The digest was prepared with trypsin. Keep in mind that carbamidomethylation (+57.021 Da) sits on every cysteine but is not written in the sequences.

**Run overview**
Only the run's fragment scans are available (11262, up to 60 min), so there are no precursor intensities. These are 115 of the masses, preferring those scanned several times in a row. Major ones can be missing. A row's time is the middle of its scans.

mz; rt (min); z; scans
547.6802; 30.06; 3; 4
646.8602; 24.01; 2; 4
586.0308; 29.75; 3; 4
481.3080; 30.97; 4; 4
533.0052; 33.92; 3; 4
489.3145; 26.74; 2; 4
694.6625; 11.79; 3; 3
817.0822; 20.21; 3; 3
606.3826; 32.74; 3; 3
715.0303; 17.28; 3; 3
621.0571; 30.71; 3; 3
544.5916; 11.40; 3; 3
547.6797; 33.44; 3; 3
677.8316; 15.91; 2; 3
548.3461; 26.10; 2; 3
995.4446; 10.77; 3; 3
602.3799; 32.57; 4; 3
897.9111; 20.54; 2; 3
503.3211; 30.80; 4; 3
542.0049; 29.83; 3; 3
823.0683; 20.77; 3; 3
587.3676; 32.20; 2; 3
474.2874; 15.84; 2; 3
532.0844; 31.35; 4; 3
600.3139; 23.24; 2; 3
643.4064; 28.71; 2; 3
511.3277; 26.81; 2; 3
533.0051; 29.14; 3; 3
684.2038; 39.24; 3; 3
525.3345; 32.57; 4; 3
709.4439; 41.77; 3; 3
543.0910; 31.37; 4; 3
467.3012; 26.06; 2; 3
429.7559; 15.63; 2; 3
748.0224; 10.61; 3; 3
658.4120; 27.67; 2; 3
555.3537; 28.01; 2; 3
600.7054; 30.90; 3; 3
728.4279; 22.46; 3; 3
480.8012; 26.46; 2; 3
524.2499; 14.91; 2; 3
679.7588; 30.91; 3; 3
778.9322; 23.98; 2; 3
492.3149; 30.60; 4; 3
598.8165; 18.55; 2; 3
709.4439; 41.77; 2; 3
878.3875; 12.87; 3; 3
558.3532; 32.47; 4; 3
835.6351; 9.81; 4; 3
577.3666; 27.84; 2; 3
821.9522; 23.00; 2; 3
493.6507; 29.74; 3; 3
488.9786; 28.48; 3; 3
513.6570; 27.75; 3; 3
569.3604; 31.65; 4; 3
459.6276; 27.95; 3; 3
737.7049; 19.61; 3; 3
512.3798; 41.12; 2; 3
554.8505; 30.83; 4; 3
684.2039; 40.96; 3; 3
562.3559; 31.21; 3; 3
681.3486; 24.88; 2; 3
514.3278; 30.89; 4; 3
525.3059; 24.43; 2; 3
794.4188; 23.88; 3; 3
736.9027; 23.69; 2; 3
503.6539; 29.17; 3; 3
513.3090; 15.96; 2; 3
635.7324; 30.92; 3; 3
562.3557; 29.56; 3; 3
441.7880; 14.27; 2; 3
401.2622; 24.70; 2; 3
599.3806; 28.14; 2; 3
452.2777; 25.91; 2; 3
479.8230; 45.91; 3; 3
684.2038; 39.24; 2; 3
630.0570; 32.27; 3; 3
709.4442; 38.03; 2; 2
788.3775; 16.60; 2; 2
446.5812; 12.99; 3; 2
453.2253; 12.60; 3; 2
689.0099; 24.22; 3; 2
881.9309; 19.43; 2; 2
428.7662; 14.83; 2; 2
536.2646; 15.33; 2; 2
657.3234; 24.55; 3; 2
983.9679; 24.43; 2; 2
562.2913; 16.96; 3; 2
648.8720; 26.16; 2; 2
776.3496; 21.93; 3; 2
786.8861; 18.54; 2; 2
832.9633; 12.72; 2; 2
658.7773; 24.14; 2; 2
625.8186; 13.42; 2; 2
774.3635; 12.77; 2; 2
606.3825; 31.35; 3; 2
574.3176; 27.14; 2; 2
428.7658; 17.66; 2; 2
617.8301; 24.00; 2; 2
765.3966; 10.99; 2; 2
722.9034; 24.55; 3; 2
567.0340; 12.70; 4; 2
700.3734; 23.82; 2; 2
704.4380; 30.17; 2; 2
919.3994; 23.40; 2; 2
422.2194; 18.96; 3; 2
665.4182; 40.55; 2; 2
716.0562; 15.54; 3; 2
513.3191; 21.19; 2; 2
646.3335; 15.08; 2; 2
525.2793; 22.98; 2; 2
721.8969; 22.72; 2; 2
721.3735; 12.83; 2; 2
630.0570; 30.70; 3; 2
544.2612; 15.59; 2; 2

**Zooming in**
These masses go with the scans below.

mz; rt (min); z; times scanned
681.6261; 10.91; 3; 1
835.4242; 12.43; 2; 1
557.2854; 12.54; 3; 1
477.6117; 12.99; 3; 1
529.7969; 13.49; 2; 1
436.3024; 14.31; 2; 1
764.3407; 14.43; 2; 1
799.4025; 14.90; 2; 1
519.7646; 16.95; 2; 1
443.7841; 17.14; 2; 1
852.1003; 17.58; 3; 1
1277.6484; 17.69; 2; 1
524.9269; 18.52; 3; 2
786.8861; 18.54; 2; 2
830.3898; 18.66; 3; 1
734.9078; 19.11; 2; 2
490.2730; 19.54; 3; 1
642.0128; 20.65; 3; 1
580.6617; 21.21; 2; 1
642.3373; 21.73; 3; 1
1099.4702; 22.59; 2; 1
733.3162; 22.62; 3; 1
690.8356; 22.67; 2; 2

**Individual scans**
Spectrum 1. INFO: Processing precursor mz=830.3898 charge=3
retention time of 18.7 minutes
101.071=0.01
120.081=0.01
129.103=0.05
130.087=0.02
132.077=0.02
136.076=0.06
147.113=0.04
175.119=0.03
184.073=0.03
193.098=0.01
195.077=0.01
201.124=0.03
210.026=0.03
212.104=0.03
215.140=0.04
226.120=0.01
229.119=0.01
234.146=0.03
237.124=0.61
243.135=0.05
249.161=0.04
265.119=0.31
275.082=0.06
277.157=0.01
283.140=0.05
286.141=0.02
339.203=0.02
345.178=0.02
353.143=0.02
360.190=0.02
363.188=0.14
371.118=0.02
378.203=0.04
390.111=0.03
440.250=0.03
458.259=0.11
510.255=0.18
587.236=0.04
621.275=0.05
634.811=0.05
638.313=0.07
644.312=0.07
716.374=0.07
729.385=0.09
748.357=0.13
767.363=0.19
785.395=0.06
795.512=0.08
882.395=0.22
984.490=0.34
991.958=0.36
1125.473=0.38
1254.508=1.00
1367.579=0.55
Peak assignments:
147.113 y1
363.188 y3
510.255 y4
638.313 y5
767.363 y6
882.395 y7
1125.473 y9
1254.508 y10
1367.579 y11
748.357 y12^2
991.958 y17^2
265.119 b2
378.203 b3
129.103 y1-H2O
130.087 y1-NH3
345.178 y3-H2O
360.190 b3-H2O
237.124 a2
201.124 internal LD-CO
215.140 internal IE-CO
229.119 internal LD
243.135 internal IE
249.161 internal YI-CO
277.157 internal YI
286.141 internal GLD
101.071 imm Q
120.081 imm F
136.076 imm Y
Peptide call: TYIETTGLDKLEENDEQFSEK (secure, 99%)

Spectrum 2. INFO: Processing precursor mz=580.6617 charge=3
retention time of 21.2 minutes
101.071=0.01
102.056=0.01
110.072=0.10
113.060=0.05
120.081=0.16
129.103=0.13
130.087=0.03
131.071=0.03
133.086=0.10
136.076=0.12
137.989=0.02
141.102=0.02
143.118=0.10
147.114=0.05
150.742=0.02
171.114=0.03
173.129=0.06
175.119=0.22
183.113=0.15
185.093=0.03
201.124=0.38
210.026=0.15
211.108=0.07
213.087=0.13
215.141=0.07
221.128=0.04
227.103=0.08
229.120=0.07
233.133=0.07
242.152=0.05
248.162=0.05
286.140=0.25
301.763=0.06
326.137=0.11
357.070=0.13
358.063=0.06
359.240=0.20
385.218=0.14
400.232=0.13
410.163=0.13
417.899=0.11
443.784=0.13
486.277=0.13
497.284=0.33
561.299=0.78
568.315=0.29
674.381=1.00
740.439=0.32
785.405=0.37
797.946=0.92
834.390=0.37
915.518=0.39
Peak assignments: none
Peptide call: unassigned

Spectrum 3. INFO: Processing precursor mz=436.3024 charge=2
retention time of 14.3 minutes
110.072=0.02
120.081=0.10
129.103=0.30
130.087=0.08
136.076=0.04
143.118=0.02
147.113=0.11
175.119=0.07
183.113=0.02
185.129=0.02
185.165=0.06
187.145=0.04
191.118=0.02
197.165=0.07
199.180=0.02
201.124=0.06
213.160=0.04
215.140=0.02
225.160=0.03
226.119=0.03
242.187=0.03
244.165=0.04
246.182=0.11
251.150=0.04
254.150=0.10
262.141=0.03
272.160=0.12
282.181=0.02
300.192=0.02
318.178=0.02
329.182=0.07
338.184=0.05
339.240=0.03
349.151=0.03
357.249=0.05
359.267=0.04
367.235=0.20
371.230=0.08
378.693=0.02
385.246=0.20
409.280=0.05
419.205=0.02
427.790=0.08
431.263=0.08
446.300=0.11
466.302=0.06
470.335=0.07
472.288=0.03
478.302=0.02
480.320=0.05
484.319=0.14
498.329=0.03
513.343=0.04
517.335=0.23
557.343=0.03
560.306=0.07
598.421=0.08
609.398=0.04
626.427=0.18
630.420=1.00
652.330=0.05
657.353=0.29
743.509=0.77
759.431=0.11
Peak assignments:
147.113 y1
246.182 y2
359.267 y3
446.300 y4
517.335 y5
630.420 y6
743.509 y7
242.187 b2
513.343 b5
626.427 b6
129.103 y1-H2O
130.087 y1-NH3
215.140 y4-NH3^2
225.160 b2-NH3
409.280 b4-NH3
609.398 b6-NH3
427.790 parent-NH3^2
183.113 internal SL-H2O
185.129 internal LA
185.165 internal LV-CO
201.124 internal SL
213.160 internal LV
254.150 internal LAS-H2O
272.160 internal LAS
282.181 internal SLV-H2O
300.192 internal SLV
371.230 internal ASLV
385.246 internal LLAS
Peptide call: KLLASLVK (secure, 99%)

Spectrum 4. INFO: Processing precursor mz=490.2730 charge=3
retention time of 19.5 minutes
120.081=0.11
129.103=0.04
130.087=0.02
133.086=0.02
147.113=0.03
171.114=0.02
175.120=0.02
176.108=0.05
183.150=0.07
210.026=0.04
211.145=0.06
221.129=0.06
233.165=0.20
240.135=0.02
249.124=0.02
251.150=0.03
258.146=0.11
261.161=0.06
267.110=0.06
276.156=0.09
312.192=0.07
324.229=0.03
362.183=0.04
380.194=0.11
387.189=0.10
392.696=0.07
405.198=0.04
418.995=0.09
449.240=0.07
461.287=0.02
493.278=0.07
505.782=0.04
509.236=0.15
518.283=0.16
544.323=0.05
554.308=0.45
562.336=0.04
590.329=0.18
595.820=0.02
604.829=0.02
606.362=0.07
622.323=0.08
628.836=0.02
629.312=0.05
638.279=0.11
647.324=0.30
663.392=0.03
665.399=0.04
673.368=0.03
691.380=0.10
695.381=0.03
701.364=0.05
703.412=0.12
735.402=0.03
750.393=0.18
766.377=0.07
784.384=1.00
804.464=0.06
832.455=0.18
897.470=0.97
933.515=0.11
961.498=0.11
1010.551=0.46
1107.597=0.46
Peak assignments:
147.113 y1
276.156 y2
405.198 y3
518.283 y4
647.324 y5
784.384 y6
392.696 y6^2
897.470 y7
449.240 y7^2
1010.551 y8
505.782 y8^2
1107.597 y9
554.308 y9^2
604.829 y10^2
261.161 b2
129.103 y1-H2O
130.087 y1-NH3
258.146 y2-H2O
387.189 y3-H2O
629.312 y5-H2O
766.377 y6-H2O
595.820 y10-H2O^2
933.515 b8-H2O
233.165 a2
183.150 internal PL-CO
211.145 internal PL
221.129 internal FT-CO
249.124 internal FT
251.150 internal LH
267.110 internal HE
312.192 internal TPL
324.229 internal PLL
362.183 internal LHE-H2O
380.194 internal LHE
461.287 internal PLLH
493.278 internal LLHE
509.236 internal HEIE
590.329 internal PLLHE
703.412 internal PLLHEI
120.081 imm F
Peptide call: IFTPLLHEIEEK (secure, 99%)

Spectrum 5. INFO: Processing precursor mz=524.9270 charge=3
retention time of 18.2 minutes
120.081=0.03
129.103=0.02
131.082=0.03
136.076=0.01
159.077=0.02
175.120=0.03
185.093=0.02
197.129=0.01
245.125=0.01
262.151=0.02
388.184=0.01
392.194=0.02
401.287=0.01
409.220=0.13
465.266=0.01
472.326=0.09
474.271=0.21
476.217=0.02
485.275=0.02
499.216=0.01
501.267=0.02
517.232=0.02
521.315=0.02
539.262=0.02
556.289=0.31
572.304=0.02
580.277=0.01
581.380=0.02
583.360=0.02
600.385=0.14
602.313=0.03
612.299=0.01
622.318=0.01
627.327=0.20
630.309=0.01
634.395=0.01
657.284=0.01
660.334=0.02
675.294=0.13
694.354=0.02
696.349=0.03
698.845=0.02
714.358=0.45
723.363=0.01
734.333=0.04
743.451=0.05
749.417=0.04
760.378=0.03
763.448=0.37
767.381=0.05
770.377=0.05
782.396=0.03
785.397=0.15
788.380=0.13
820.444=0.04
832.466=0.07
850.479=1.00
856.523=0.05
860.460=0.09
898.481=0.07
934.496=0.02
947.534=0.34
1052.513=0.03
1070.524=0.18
Peak assignments:
175.120 y1
262.151 y2
409.220 y3
556.289 y4
627.327 y5
714.358 y6
785.397 y7
898.481 y8
1070.524 y10
159.077 b2
675.294 b7
788.380 b8
245.125 y2-NH3
392.194 y3-NH3
539.262 y4-NH3
696.349 y6-H2O
767.381 y7-H2O
1052.513 y10-H2O
698.845 y13-H2O^2
657.284 b7-H2O
131.082 a2
388.184 internal SKGD
120.081 imm F
Peptide call: SAESKGDLASAFFSR (secure, 99%)
Probably co-isolated: VPSYQALLR (2+), giving b2 197.129, y3 401.287, y4 472.326, y5 600.385, y6 763.448, y7 850.479, y8 947.534

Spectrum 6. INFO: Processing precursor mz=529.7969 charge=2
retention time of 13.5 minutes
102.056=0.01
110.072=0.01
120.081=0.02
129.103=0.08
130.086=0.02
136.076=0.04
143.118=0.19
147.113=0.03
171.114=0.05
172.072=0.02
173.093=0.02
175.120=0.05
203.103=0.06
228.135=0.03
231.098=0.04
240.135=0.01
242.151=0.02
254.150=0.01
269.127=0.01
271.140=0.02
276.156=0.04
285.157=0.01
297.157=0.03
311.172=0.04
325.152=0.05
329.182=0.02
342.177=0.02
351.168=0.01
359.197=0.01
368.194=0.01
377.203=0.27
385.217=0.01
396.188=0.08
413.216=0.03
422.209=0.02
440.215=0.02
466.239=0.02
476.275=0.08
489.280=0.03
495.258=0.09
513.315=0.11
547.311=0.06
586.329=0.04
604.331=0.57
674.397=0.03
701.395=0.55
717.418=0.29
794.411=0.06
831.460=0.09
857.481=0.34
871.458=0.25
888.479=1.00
Peak assignments:
147.113 y1
276.156 y2
377.203 y3
476.275 y4
547.311 y5
604.331 y6
717.418 y7
831.460 y8
888.479 y9
171.114 b2
228.135 b3
342.177 b4
129.103 y1-H2O
130.086 y1-NH3
359.197 y3-H2O
586.329 y6-H2O
871.458 y9-NH3
325.152 b4-NH3
495.258 b6-NH3
143.118 a2
172.072 internal GN
203.103 internal TE-CO
231.098 internal TE
242.151 internal LGA
271.140 internal VGN
285.157 internal GNL
329.182 internal GAVT
102.056 imm E
Peptide call: AVGNLGAVTEK (secure, 99%)

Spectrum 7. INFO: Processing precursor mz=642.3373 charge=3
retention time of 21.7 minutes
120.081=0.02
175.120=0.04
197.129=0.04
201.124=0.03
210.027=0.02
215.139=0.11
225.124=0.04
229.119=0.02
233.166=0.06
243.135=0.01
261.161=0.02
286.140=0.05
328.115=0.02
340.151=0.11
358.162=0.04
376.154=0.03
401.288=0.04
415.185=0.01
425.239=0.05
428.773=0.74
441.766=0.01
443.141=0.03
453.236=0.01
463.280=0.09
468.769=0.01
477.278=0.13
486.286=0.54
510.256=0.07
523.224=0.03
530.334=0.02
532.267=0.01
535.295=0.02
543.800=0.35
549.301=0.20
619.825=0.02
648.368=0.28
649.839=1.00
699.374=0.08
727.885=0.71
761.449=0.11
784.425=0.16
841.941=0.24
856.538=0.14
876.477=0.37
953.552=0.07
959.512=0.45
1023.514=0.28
Peak assignments:
175.120 y1
401.288 y3
530.334 y4
856.538 y7
428.773 y7^2
486.286 y8^2
543.800 y9^2
649.839 y11^2
699.374 y12^2
727.885 y13^2
784.425 y14^2
841.941 y15^2
243.135 b2
358.162 b3
953.552 y8-H2O
477.278 y8-H2O^2
225.124 b2-H2O
340.151 b3-H2O
453.236 b4-H2O
510.256 b5-H2O
215.139 a2
197.129 internal VP
201.124 internal ID-CO
229.119 internal ID
286.140 internal DIG
328.115 internal PDD
443.141 internal PDDN[Deamidated]
Peptide call: EIDIGVPDDN[Deamidated]GRLEILR (secure, 99%)

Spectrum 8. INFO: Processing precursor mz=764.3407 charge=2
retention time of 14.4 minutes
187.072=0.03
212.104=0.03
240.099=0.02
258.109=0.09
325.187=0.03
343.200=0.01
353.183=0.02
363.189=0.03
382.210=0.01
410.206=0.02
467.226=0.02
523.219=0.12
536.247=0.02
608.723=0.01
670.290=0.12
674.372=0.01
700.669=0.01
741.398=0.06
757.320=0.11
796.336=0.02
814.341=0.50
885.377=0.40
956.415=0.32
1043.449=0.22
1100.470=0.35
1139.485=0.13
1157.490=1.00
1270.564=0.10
Peak assignments:
363.189 y3
523.219 y4
670.290 y5
757.320 y6
814.341 y7
885.377 y8
956.415 y9
1043.449 y10
1100.470 y11
1157.490 y12
187.072 b2
258.109 b3
796.336 y7-H2O
1139.485 y12-H2O
240.099 b3-H2O
353.183 b4-H2O
410.206 b5-H2O
467.226 b6-H2O
Peptide call: EGALGGSAAGSFCSEK (secure, 99%)

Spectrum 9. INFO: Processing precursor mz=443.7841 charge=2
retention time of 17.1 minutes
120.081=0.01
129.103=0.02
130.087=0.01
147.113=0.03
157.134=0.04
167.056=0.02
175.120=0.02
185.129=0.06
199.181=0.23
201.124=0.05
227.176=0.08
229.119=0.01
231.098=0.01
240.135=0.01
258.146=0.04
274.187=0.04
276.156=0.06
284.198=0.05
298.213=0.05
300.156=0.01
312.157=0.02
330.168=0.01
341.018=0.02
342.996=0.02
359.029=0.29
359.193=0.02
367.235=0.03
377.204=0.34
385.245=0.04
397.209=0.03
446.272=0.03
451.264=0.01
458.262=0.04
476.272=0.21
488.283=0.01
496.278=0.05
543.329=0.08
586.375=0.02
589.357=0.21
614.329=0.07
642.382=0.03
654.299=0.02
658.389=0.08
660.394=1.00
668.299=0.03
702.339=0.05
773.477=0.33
Peak assignments:
147.113 y1
276.156 y2
377.204 y3
476.272 y4
589.357 y5
660.394 y6
773.477 y7
227.176 b2
298.213 b3
129.103 y1-H2O
130.087 y1-NH3
258.146 y2-H2O
359.193 y3-H2O
458.262 y4-H2O
642.382 y6-H2O
199.181 a2
157.134 internal LA-CO
185.129 internal LA
201.124 internal VT
231.098 internal TE
284.198 internal ALV
312.157 internal VTE-H2O
330.168 internal VTE
385.245 internal ALVT
Peptide call: LLALVTEK (secure, 99%)

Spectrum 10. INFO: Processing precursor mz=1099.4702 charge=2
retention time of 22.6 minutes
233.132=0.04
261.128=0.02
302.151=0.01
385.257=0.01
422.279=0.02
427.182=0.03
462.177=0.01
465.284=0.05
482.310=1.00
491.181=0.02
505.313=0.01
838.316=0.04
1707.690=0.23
Peak assignments:
385.257 y3
482.310 y4
261.128 b2
491.181 b4
465.284 y4-NH3
427.182 b4-CH4SO
233.132 a2
302.151 internal PGF
462.177 internal PGFC
Peptide call: M[Oxidation]LDDPGFCFNDICDPPLR (uncertain, 60%)

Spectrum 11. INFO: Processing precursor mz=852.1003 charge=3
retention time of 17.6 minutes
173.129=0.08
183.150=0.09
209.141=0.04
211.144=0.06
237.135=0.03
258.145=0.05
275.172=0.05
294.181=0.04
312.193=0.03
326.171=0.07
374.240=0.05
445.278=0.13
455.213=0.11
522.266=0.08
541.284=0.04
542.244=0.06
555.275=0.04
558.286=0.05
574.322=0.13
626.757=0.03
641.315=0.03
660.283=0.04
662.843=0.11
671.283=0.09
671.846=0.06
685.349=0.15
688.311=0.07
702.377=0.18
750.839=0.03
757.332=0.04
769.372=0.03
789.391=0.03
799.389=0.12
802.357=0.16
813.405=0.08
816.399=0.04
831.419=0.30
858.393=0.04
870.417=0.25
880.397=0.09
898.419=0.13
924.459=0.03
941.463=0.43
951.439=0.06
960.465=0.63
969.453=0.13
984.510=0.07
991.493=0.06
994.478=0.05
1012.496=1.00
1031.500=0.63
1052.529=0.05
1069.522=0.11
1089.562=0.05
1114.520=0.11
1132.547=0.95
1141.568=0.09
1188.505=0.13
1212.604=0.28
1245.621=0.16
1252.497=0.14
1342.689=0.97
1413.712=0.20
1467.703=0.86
Peak assignments:
275.172 y2
374.240 y3
445.278 y4
574.322 y5
702.377 y6
831.419 y7
960.465 y8
1031.500 y9
1132.547 y10
1245.621 y11
1342.689 y12
671.846 y12^2
1413.712 y13
1141.568 b11
1212.604 b12
258.145 y2-NH3
685.349 y6-NH3
813.405 y7-H2O
1114.520 y10-H2O
662.843 y12-H2O^2
941.463 y18-H2O^2
1052.529 b10-H2O
789.391 b16-NH3^2
173.129 a2
183.150 internal LP-CO
211.144 internal LP
294.181 internal PLT-H2O
312.193 internal PLT
326.171 internal PID
455.213 internal PIDE
542.244 internal PIDES
641.315 internal PLTAEE
671.283 internal PIDESE
Peptide call: SLPIDESEKAAAPLTAEEQEAVQK (secure, 99%)

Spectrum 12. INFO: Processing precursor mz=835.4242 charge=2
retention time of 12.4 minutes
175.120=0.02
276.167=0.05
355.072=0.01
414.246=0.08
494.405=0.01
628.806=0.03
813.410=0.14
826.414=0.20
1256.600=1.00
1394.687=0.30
Peak assignments:
175.120 y1
276.167 y2
1256.600 y12
628.806 y12^2
414.246 b4
1394.687 b14
826.414 parent-H2O^2
Peptide call: AVSRPTGGPGAWQETR (uncertain, 60%)

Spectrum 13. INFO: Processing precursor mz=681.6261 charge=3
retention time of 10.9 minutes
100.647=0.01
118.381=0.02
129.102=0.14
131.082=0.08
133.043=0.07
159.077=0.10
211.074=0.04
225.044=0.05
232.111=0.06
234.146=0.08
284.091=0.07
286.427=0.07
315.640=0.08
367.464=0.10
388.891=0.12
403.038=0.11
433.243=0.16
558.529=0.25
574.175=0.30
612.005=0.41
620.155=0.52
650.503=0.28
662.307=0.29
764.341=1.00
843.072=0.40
Peak assignments:
234.146 y2
433.243 y5
764.341 y8
159.077 b2
129.102 y1-H2O
131.082 a2
133.043 imm C(cam)
Peptide call: SAECTKEDVCVSEDGAASK (uncertain, 60%)

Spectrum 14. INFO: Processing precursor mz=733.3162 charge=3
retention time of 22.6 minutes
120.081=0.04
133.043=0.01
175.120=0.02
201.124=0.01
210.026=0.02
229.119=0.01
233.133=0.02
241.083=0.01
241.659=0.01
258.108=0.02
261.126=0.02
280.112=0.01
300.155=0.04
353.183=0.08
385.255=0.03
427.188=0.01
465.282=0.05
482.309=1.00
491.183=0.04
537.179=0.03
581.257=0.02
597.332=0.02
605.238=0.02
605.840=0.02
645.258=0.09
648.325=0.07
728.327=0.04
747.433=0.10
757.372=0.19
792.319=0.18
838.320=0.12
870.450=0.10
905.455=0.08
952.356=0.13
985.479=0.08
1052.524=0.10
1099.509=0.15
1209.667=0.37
Peak assignments:
175.120 y1
385.255 y3
482.309 y4
241.659 y4^2
597.332 y5
757.372 y6
870.450 y7
985.479 y8
1099.509 y9
261.126 b2
491.183 b4
645.258 b6
792.319 b7
952.356 b8
465.282 y4-NH3
581.257 b6-CH4SO
728.327 b7-CH4SO
233.133 a2
201.124 internal LD-CO
229.119 internal LD
537.179 internal CFND
120.081 imm F
133.043 imm C(cam)
Peptide call: M[Oxidation]LDDPGFCFNDICDPPLR (secure, 99%)

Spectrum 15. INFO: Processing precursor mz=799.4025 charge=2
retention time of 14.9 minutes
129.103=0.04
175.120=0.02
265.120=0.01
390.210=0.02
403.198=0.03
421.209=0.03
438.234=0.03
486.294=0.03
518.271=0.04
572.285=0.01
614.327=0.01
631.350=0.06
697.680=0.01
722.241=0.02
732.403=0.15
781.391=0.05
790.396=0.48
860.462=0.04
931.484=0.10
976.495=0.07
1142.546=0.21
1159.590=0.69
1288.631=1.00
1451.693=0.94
Peak assignments: none
Peptide call: none found

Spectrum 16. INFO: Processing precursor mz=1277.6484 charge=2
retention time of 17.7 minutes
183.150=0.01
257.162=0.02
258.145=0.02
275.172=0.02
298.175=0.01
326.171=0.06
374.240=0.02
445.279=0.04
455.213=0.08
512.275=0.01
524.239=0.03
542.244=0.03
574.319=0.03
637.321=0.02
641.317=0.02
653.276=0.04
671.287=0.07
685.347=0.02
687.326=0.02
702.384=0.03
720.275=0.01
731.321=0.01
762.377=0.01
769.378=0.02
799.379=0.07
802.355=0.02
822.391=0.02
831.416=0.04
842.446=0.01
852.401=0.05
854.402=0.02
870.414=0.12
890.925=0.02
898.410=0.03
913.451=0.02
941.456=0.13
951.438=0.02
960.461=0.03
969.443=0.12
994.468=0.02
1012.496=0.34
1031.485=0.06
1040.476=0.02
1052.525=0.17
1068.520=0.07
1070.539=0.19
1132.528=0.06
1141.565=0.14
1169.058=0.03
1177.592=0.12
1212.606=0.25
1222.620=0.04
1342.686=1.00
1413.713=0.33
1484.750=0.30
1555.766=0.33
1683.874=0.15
Same neutral mass as scan 11, in a different charge state and at about the same time. The peaks in common include that scan's y5, y6, y7, y8, y9, y10, y12 and y13.
Peak assignments:
275.172 y2
374.240 y3
445.279 y4
574.319 y5
702.384 y6
831.416 y7
960.461 y8
1031.485 y9
1132.528 y10
1342.686 y12
1413.713 y13
1484.750 y14
1555.766 y15
1683.874 y16
842.446 y16^2
1177.592 y22^2
298.175 b3
1070.539 b10
1141.565 b11
1212.606 b12
257.162 y2-H2O
258.145 y2-NH3
685.347 y6-NH3
1169.058 y22-NH3^2
637.321 b6-H2O
1052.525 b10-H2O
326.171 internal PID
455.213 internal PIDE
542.244 internal PIDES
671.287 internal PIDESE
Peptide call: SLPIDESEKAAAPLTAEEQEAVQK (secure, 99%)

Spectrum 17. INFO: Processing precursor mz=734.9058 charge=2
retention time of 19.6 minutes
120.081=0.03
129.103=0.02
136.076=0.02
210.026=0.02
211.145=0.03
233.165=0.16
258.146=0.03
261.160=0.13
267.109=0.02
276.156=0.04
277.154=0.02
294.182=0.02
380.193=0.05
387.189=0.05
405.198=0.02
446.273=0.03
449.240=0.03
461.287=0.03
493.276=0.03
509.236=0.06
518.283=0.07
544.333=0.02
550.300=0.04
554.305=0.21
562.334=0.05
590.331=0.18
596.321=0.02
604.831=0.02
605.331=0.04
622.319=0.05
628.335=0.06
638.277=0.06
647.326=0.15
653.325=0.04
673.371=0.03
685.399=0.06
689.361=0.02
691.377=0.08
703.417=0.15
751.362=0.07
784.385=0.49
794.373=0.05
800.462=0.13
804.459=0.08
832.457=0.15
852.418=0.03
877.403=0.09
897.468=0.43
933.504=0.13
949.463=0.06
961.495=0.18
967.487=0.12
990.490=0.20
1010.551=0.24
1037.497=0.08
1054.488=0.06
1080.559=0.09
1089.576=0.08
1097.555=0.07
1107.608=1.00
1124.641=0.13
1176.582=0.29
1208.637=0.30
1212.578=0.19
Same neutral mass as scan 4, at another charge and at about the same time. Shared peaks include that scan's y5, y6, y7, y7^2, y8, y9, y9^2 and y10^2.
Peak assignments:
276.156 y2
405.198 y3
518.283 y4
647.326 y5
784.385 y6
897.468 y7
449.240 y7^2
1010.551 y8
1107.608 y9
554.305 y9^2
604.831 y10^2
261.160 b2
129.103 y1-H2O
258.146 y2-H2O
387.189 y3-H2O
596.321 y10-NH3^2
233.165 a2
211.145 internal PL
267.109 internal HE
380.193 internal LHE
461.287 internal PLLH
493.276 internal LLHE
509.236 internal HEIE
590.331 internal PLLHE
703.417 internal PLLHEI
120.081 imm F
Peptide call: IFTPLLHEIEEK (secure, 99%)

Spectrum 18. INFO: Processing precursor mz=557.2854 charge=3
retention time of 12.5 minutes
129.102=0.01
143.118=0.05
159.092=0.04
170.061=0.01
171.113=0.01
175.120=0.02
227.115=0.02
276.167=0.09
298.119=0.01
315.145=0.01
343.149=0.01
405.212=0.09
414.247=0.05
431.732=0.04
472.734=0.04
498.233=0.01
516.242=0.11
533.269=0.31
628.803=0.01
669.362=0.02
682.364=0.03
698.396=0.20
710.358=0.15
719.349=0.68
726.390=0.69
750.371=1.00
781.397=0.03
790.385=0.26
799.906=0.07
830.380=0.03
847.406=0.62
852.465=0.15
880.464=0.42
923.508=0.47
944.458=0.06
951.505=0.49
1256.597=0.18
Peak assignments:
175.120 y1
276.167 y2
405.212 y3
533.269 y4
719.349 y5
790.385 y6
847.406 y7
944.458 y8
472.734 y8^2
1256.597 y12
628.803 y12^2
750.371 y14^2
799.906 y15^2
171.113 b2
414.247 b4
669.362 b7
726.390 b8
880.464 b10
951.505 b11
516.242 y4-NH3
830.380 y7-NH3
431.732 b10-H2O^2
143.118 a2
698.396 a8
852.465 a10
923.508 a11
315.145 internal WQ
159.092 imm W
Peptide call: AVSRPTGGPGAWQETR (secure, 99%)

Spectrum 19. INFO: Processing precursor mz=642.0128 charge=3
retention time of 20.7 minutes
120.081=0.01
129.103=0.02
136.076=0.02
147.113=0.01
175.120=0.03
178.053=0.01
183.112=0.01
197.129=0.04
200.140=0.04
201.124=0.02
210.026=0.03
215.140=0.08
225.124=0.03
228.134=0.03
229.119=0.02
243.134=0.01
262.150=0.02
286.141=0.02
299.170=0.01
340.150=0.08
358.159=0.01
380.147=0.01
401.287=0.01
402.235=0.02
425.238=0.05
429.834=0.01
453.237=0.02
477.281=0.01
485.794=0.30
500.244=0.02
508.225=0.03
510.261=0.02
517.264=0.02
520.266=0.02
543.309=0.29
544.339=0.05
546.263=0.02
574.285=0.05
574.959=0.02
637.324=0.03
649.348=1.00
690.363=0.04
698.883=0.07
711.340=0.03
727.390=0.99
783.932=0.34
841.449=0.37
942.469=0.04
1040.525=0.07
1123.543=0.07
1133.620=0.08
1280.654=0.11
Relative to scan 7, the neutral mass is about 0.97 Da lighter. Shared peaks include that scan's b2, b3, y1 and y3. Moved by the same mass, divided by the ion's charge: scan 7's y8^2 to 485.794, y9^2 to 543.309, y11^2 to 649.348, y12^2 to 698.883, y13^2 to 727.390.
Peak assignments:
175.120 y1
401.287 y3
485.794 y8^2
543.309 y9^2
649.348 y11^2
698.883 y12^2
727.390 y13^2
783.932 y14^2
841.449 y15^2
243.134 b2
358.159 b3
477.281 y8-NH3^2
1280.654 y11-NH3
690.363 y12-NH3^2
225.124 b2-H2O
340.150 b3-H2O
453.237 b4-H2O
510.261 b5-H2O
215.140 a2
197.129 internal VP
201.124 internal ID-CO
229.119 internal ID
286.141 internal DIG
Peptide call: EIDIGVPDDNGRLEILR (probable, 90%)

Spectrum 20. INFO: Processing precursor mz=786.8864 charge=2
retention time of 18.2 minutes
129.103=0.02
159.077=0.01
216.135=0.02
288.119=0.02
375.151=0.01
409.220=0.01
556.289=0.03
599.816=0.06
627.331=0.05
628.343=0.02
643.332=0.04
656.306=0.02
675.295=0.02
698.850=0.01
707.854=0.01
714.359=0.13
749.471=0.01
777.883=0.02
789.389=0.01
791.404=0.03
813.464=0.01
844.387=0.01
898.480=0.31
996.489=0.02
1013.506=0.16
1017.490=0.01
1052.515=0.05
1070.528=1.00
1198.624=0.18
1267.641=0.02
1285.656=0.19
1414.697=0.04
Same neutral mass as scan 5, at another charge and at about the same time. Recurring here: that scan's b2, b7, y3, y4, y5, y6, y8 and y10.
Peak assignments:
409.220 y3
556.289 y4
627.331 y5
714.359 y6
898.480 y8
1013.506 y9
1070.528 y10
1198.624 y11
599.816 y11^2
1285.656 y12
643.332 y12^2
1414.697 y13
707.854 y13^2
159.077 b2
288.119 b3
375.151 b4
675.295 b7
1017.490 b11
996.489 y9-NH3
1052.515 y10-H2O
1267.641 y12-H2O
698.850 y13-H2O^2
777.883 parent-H2O^2
216.135 internal SK
Peptide call: SAESKGDLASAFFSR (secure, 99%)

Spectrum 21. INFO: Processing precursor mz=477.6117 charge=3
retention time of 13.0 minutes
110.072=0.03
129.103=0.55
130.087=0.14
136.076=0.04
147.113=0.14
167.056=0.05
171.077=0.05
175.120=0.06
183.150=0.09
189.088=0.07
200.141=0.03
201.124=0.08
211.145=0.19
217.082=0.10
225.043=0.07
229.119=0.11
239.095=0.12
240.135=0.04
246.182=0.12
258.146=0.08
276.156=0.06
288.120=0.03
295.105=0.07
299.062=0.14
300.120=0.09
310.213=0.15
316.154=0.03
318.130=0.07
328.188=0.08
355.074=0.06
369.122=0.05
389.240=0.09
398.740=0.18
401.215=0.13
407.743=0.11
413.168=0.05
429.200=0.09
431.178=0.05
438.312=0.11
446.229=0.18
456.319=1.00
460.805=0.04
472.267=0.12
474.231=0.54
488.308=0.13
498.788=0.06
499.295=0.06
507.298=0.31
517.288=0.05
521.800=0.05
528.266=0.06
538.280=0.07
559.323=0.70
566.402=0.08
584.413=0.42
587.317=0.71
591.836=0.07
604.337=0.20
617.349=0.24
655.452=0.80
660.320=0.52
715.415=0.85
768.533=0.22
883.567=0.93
Peak assignments:
147.113 y1
276.156 y2
389.240 y3
488.308 y4
617.349 y5
474.231 b4
587.317 b5
715.415 b6
407.743 b7^2
472.267 b8^2
521.800 b9^2
129.103 y1-H2O
130.087 y1-NH3
258.146 y2-H2O
398.740 b7-H2O^2
559.323 a5
300.120 internal EST-H2O
318.130 internal EST
328.188 internal VEV
Peptide call: RESTIKVEVLEK (secure, 99%)
Probably co-isolated: KTSEVDLAKPLVK (3+), giving y2 246.182, y4 456.319, y5 584.413, y6 655.452, b6 660.320, y7 768.533, y8 883.567

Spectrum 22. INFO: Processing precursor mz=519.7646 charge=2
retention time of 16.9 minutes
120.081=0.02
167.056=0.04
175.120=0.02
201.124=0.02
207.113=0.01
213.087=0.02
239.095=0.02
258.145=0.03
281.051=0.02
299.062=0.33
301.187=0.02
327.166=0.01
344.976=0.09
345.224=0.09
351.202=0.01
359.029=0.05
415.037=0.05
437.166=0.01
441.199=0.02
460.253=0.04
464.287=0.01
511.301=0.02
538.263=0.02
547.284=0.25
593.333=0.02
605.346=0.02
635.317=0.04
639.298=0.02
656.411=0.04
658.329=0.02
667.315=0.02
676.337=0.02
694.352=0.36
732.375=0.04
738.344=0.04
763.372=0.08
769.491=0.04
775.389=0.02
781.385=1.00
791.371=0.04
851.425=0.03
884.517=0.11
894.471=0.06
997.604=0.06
Peak assignments:
175.120 y1
345.224 y3
460.253 y4
547.284 y5
694.352 y6
781.385 y7
894.471 y8
258.145 b3
676.337 y6-H2O
763.372 y7-H2O
327.166 b4-H2O
201.124 internal LS
437.166 internal SFSD
120.081 imm F
Peptide call: SGLSFSDVAR (secure, 99%)

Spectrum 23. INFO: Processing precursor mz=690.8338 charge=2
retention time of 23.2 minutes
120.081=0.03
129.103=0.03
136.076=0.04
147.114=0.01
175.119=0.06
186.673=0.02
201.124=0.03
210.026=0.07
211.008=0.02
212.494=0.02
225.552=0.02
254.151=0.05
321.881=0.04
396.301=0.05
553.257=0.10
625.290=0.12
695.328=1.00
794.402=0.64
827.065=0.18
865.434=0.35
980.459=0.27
Peak assignments:
175.119 y1
553.257 y4
695.328 y6
794.402 y7
865.434 y8
980.459 y9
254.151 b3-H2O
201.124 internal SI
120.081 imm F
Peptide call: ASIEDAVAAAFCR (secure, 99%)

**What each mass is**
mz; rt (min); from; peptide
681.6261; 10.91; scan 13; SAECTKEDVCVSEDGAASK (uncertain)
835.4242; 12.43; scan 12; AVSRPTGGPGAWQETR (uncertain)
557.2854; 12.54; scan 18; AVSRPTGGPGAWQETR
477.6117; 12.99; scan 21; RESTIKVEVLEK
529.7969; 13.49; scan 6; AVGNLGAVTEK
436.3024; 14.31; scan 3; KLLASLVK
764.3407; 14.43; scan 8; EGALGGSAAGSFCSEK
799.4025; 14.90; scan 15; unlabelled
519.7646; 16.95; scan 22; SGLSFSDVAR
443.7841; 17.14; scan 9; LLALVTEK
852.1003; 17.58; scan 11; SLPIDESEKAAAPLTAEEQEAVQK
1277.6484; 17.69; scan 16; SLPIDESEKAAAPLTAEEQEAVQK
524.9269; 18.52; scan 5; SAESKGDLASAFFSR
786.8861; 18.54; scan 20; SAESKGDLASAFFSR
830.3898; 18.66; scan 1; TYIETTGLDKLEENDEQFSEK
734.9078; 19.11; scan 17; IFTPLLHEIEEK
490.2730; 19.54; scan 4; IFTPLLHEIEEK
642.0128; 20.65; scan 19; EIDIGVPDDNGRLEILR
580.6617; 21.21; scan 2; unlabelled
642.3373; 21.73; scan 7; EIDIGVPDDN[Deamidated]GRLEILR
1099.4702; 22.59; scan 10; M[Oxidation]LDDPGFCFNDICDPPLR (uncertain)
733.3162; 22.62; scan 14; M[Oxidation]LDDPGFCFNDICDPPLR
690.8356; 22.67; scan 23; ASIEDAVAAAFCR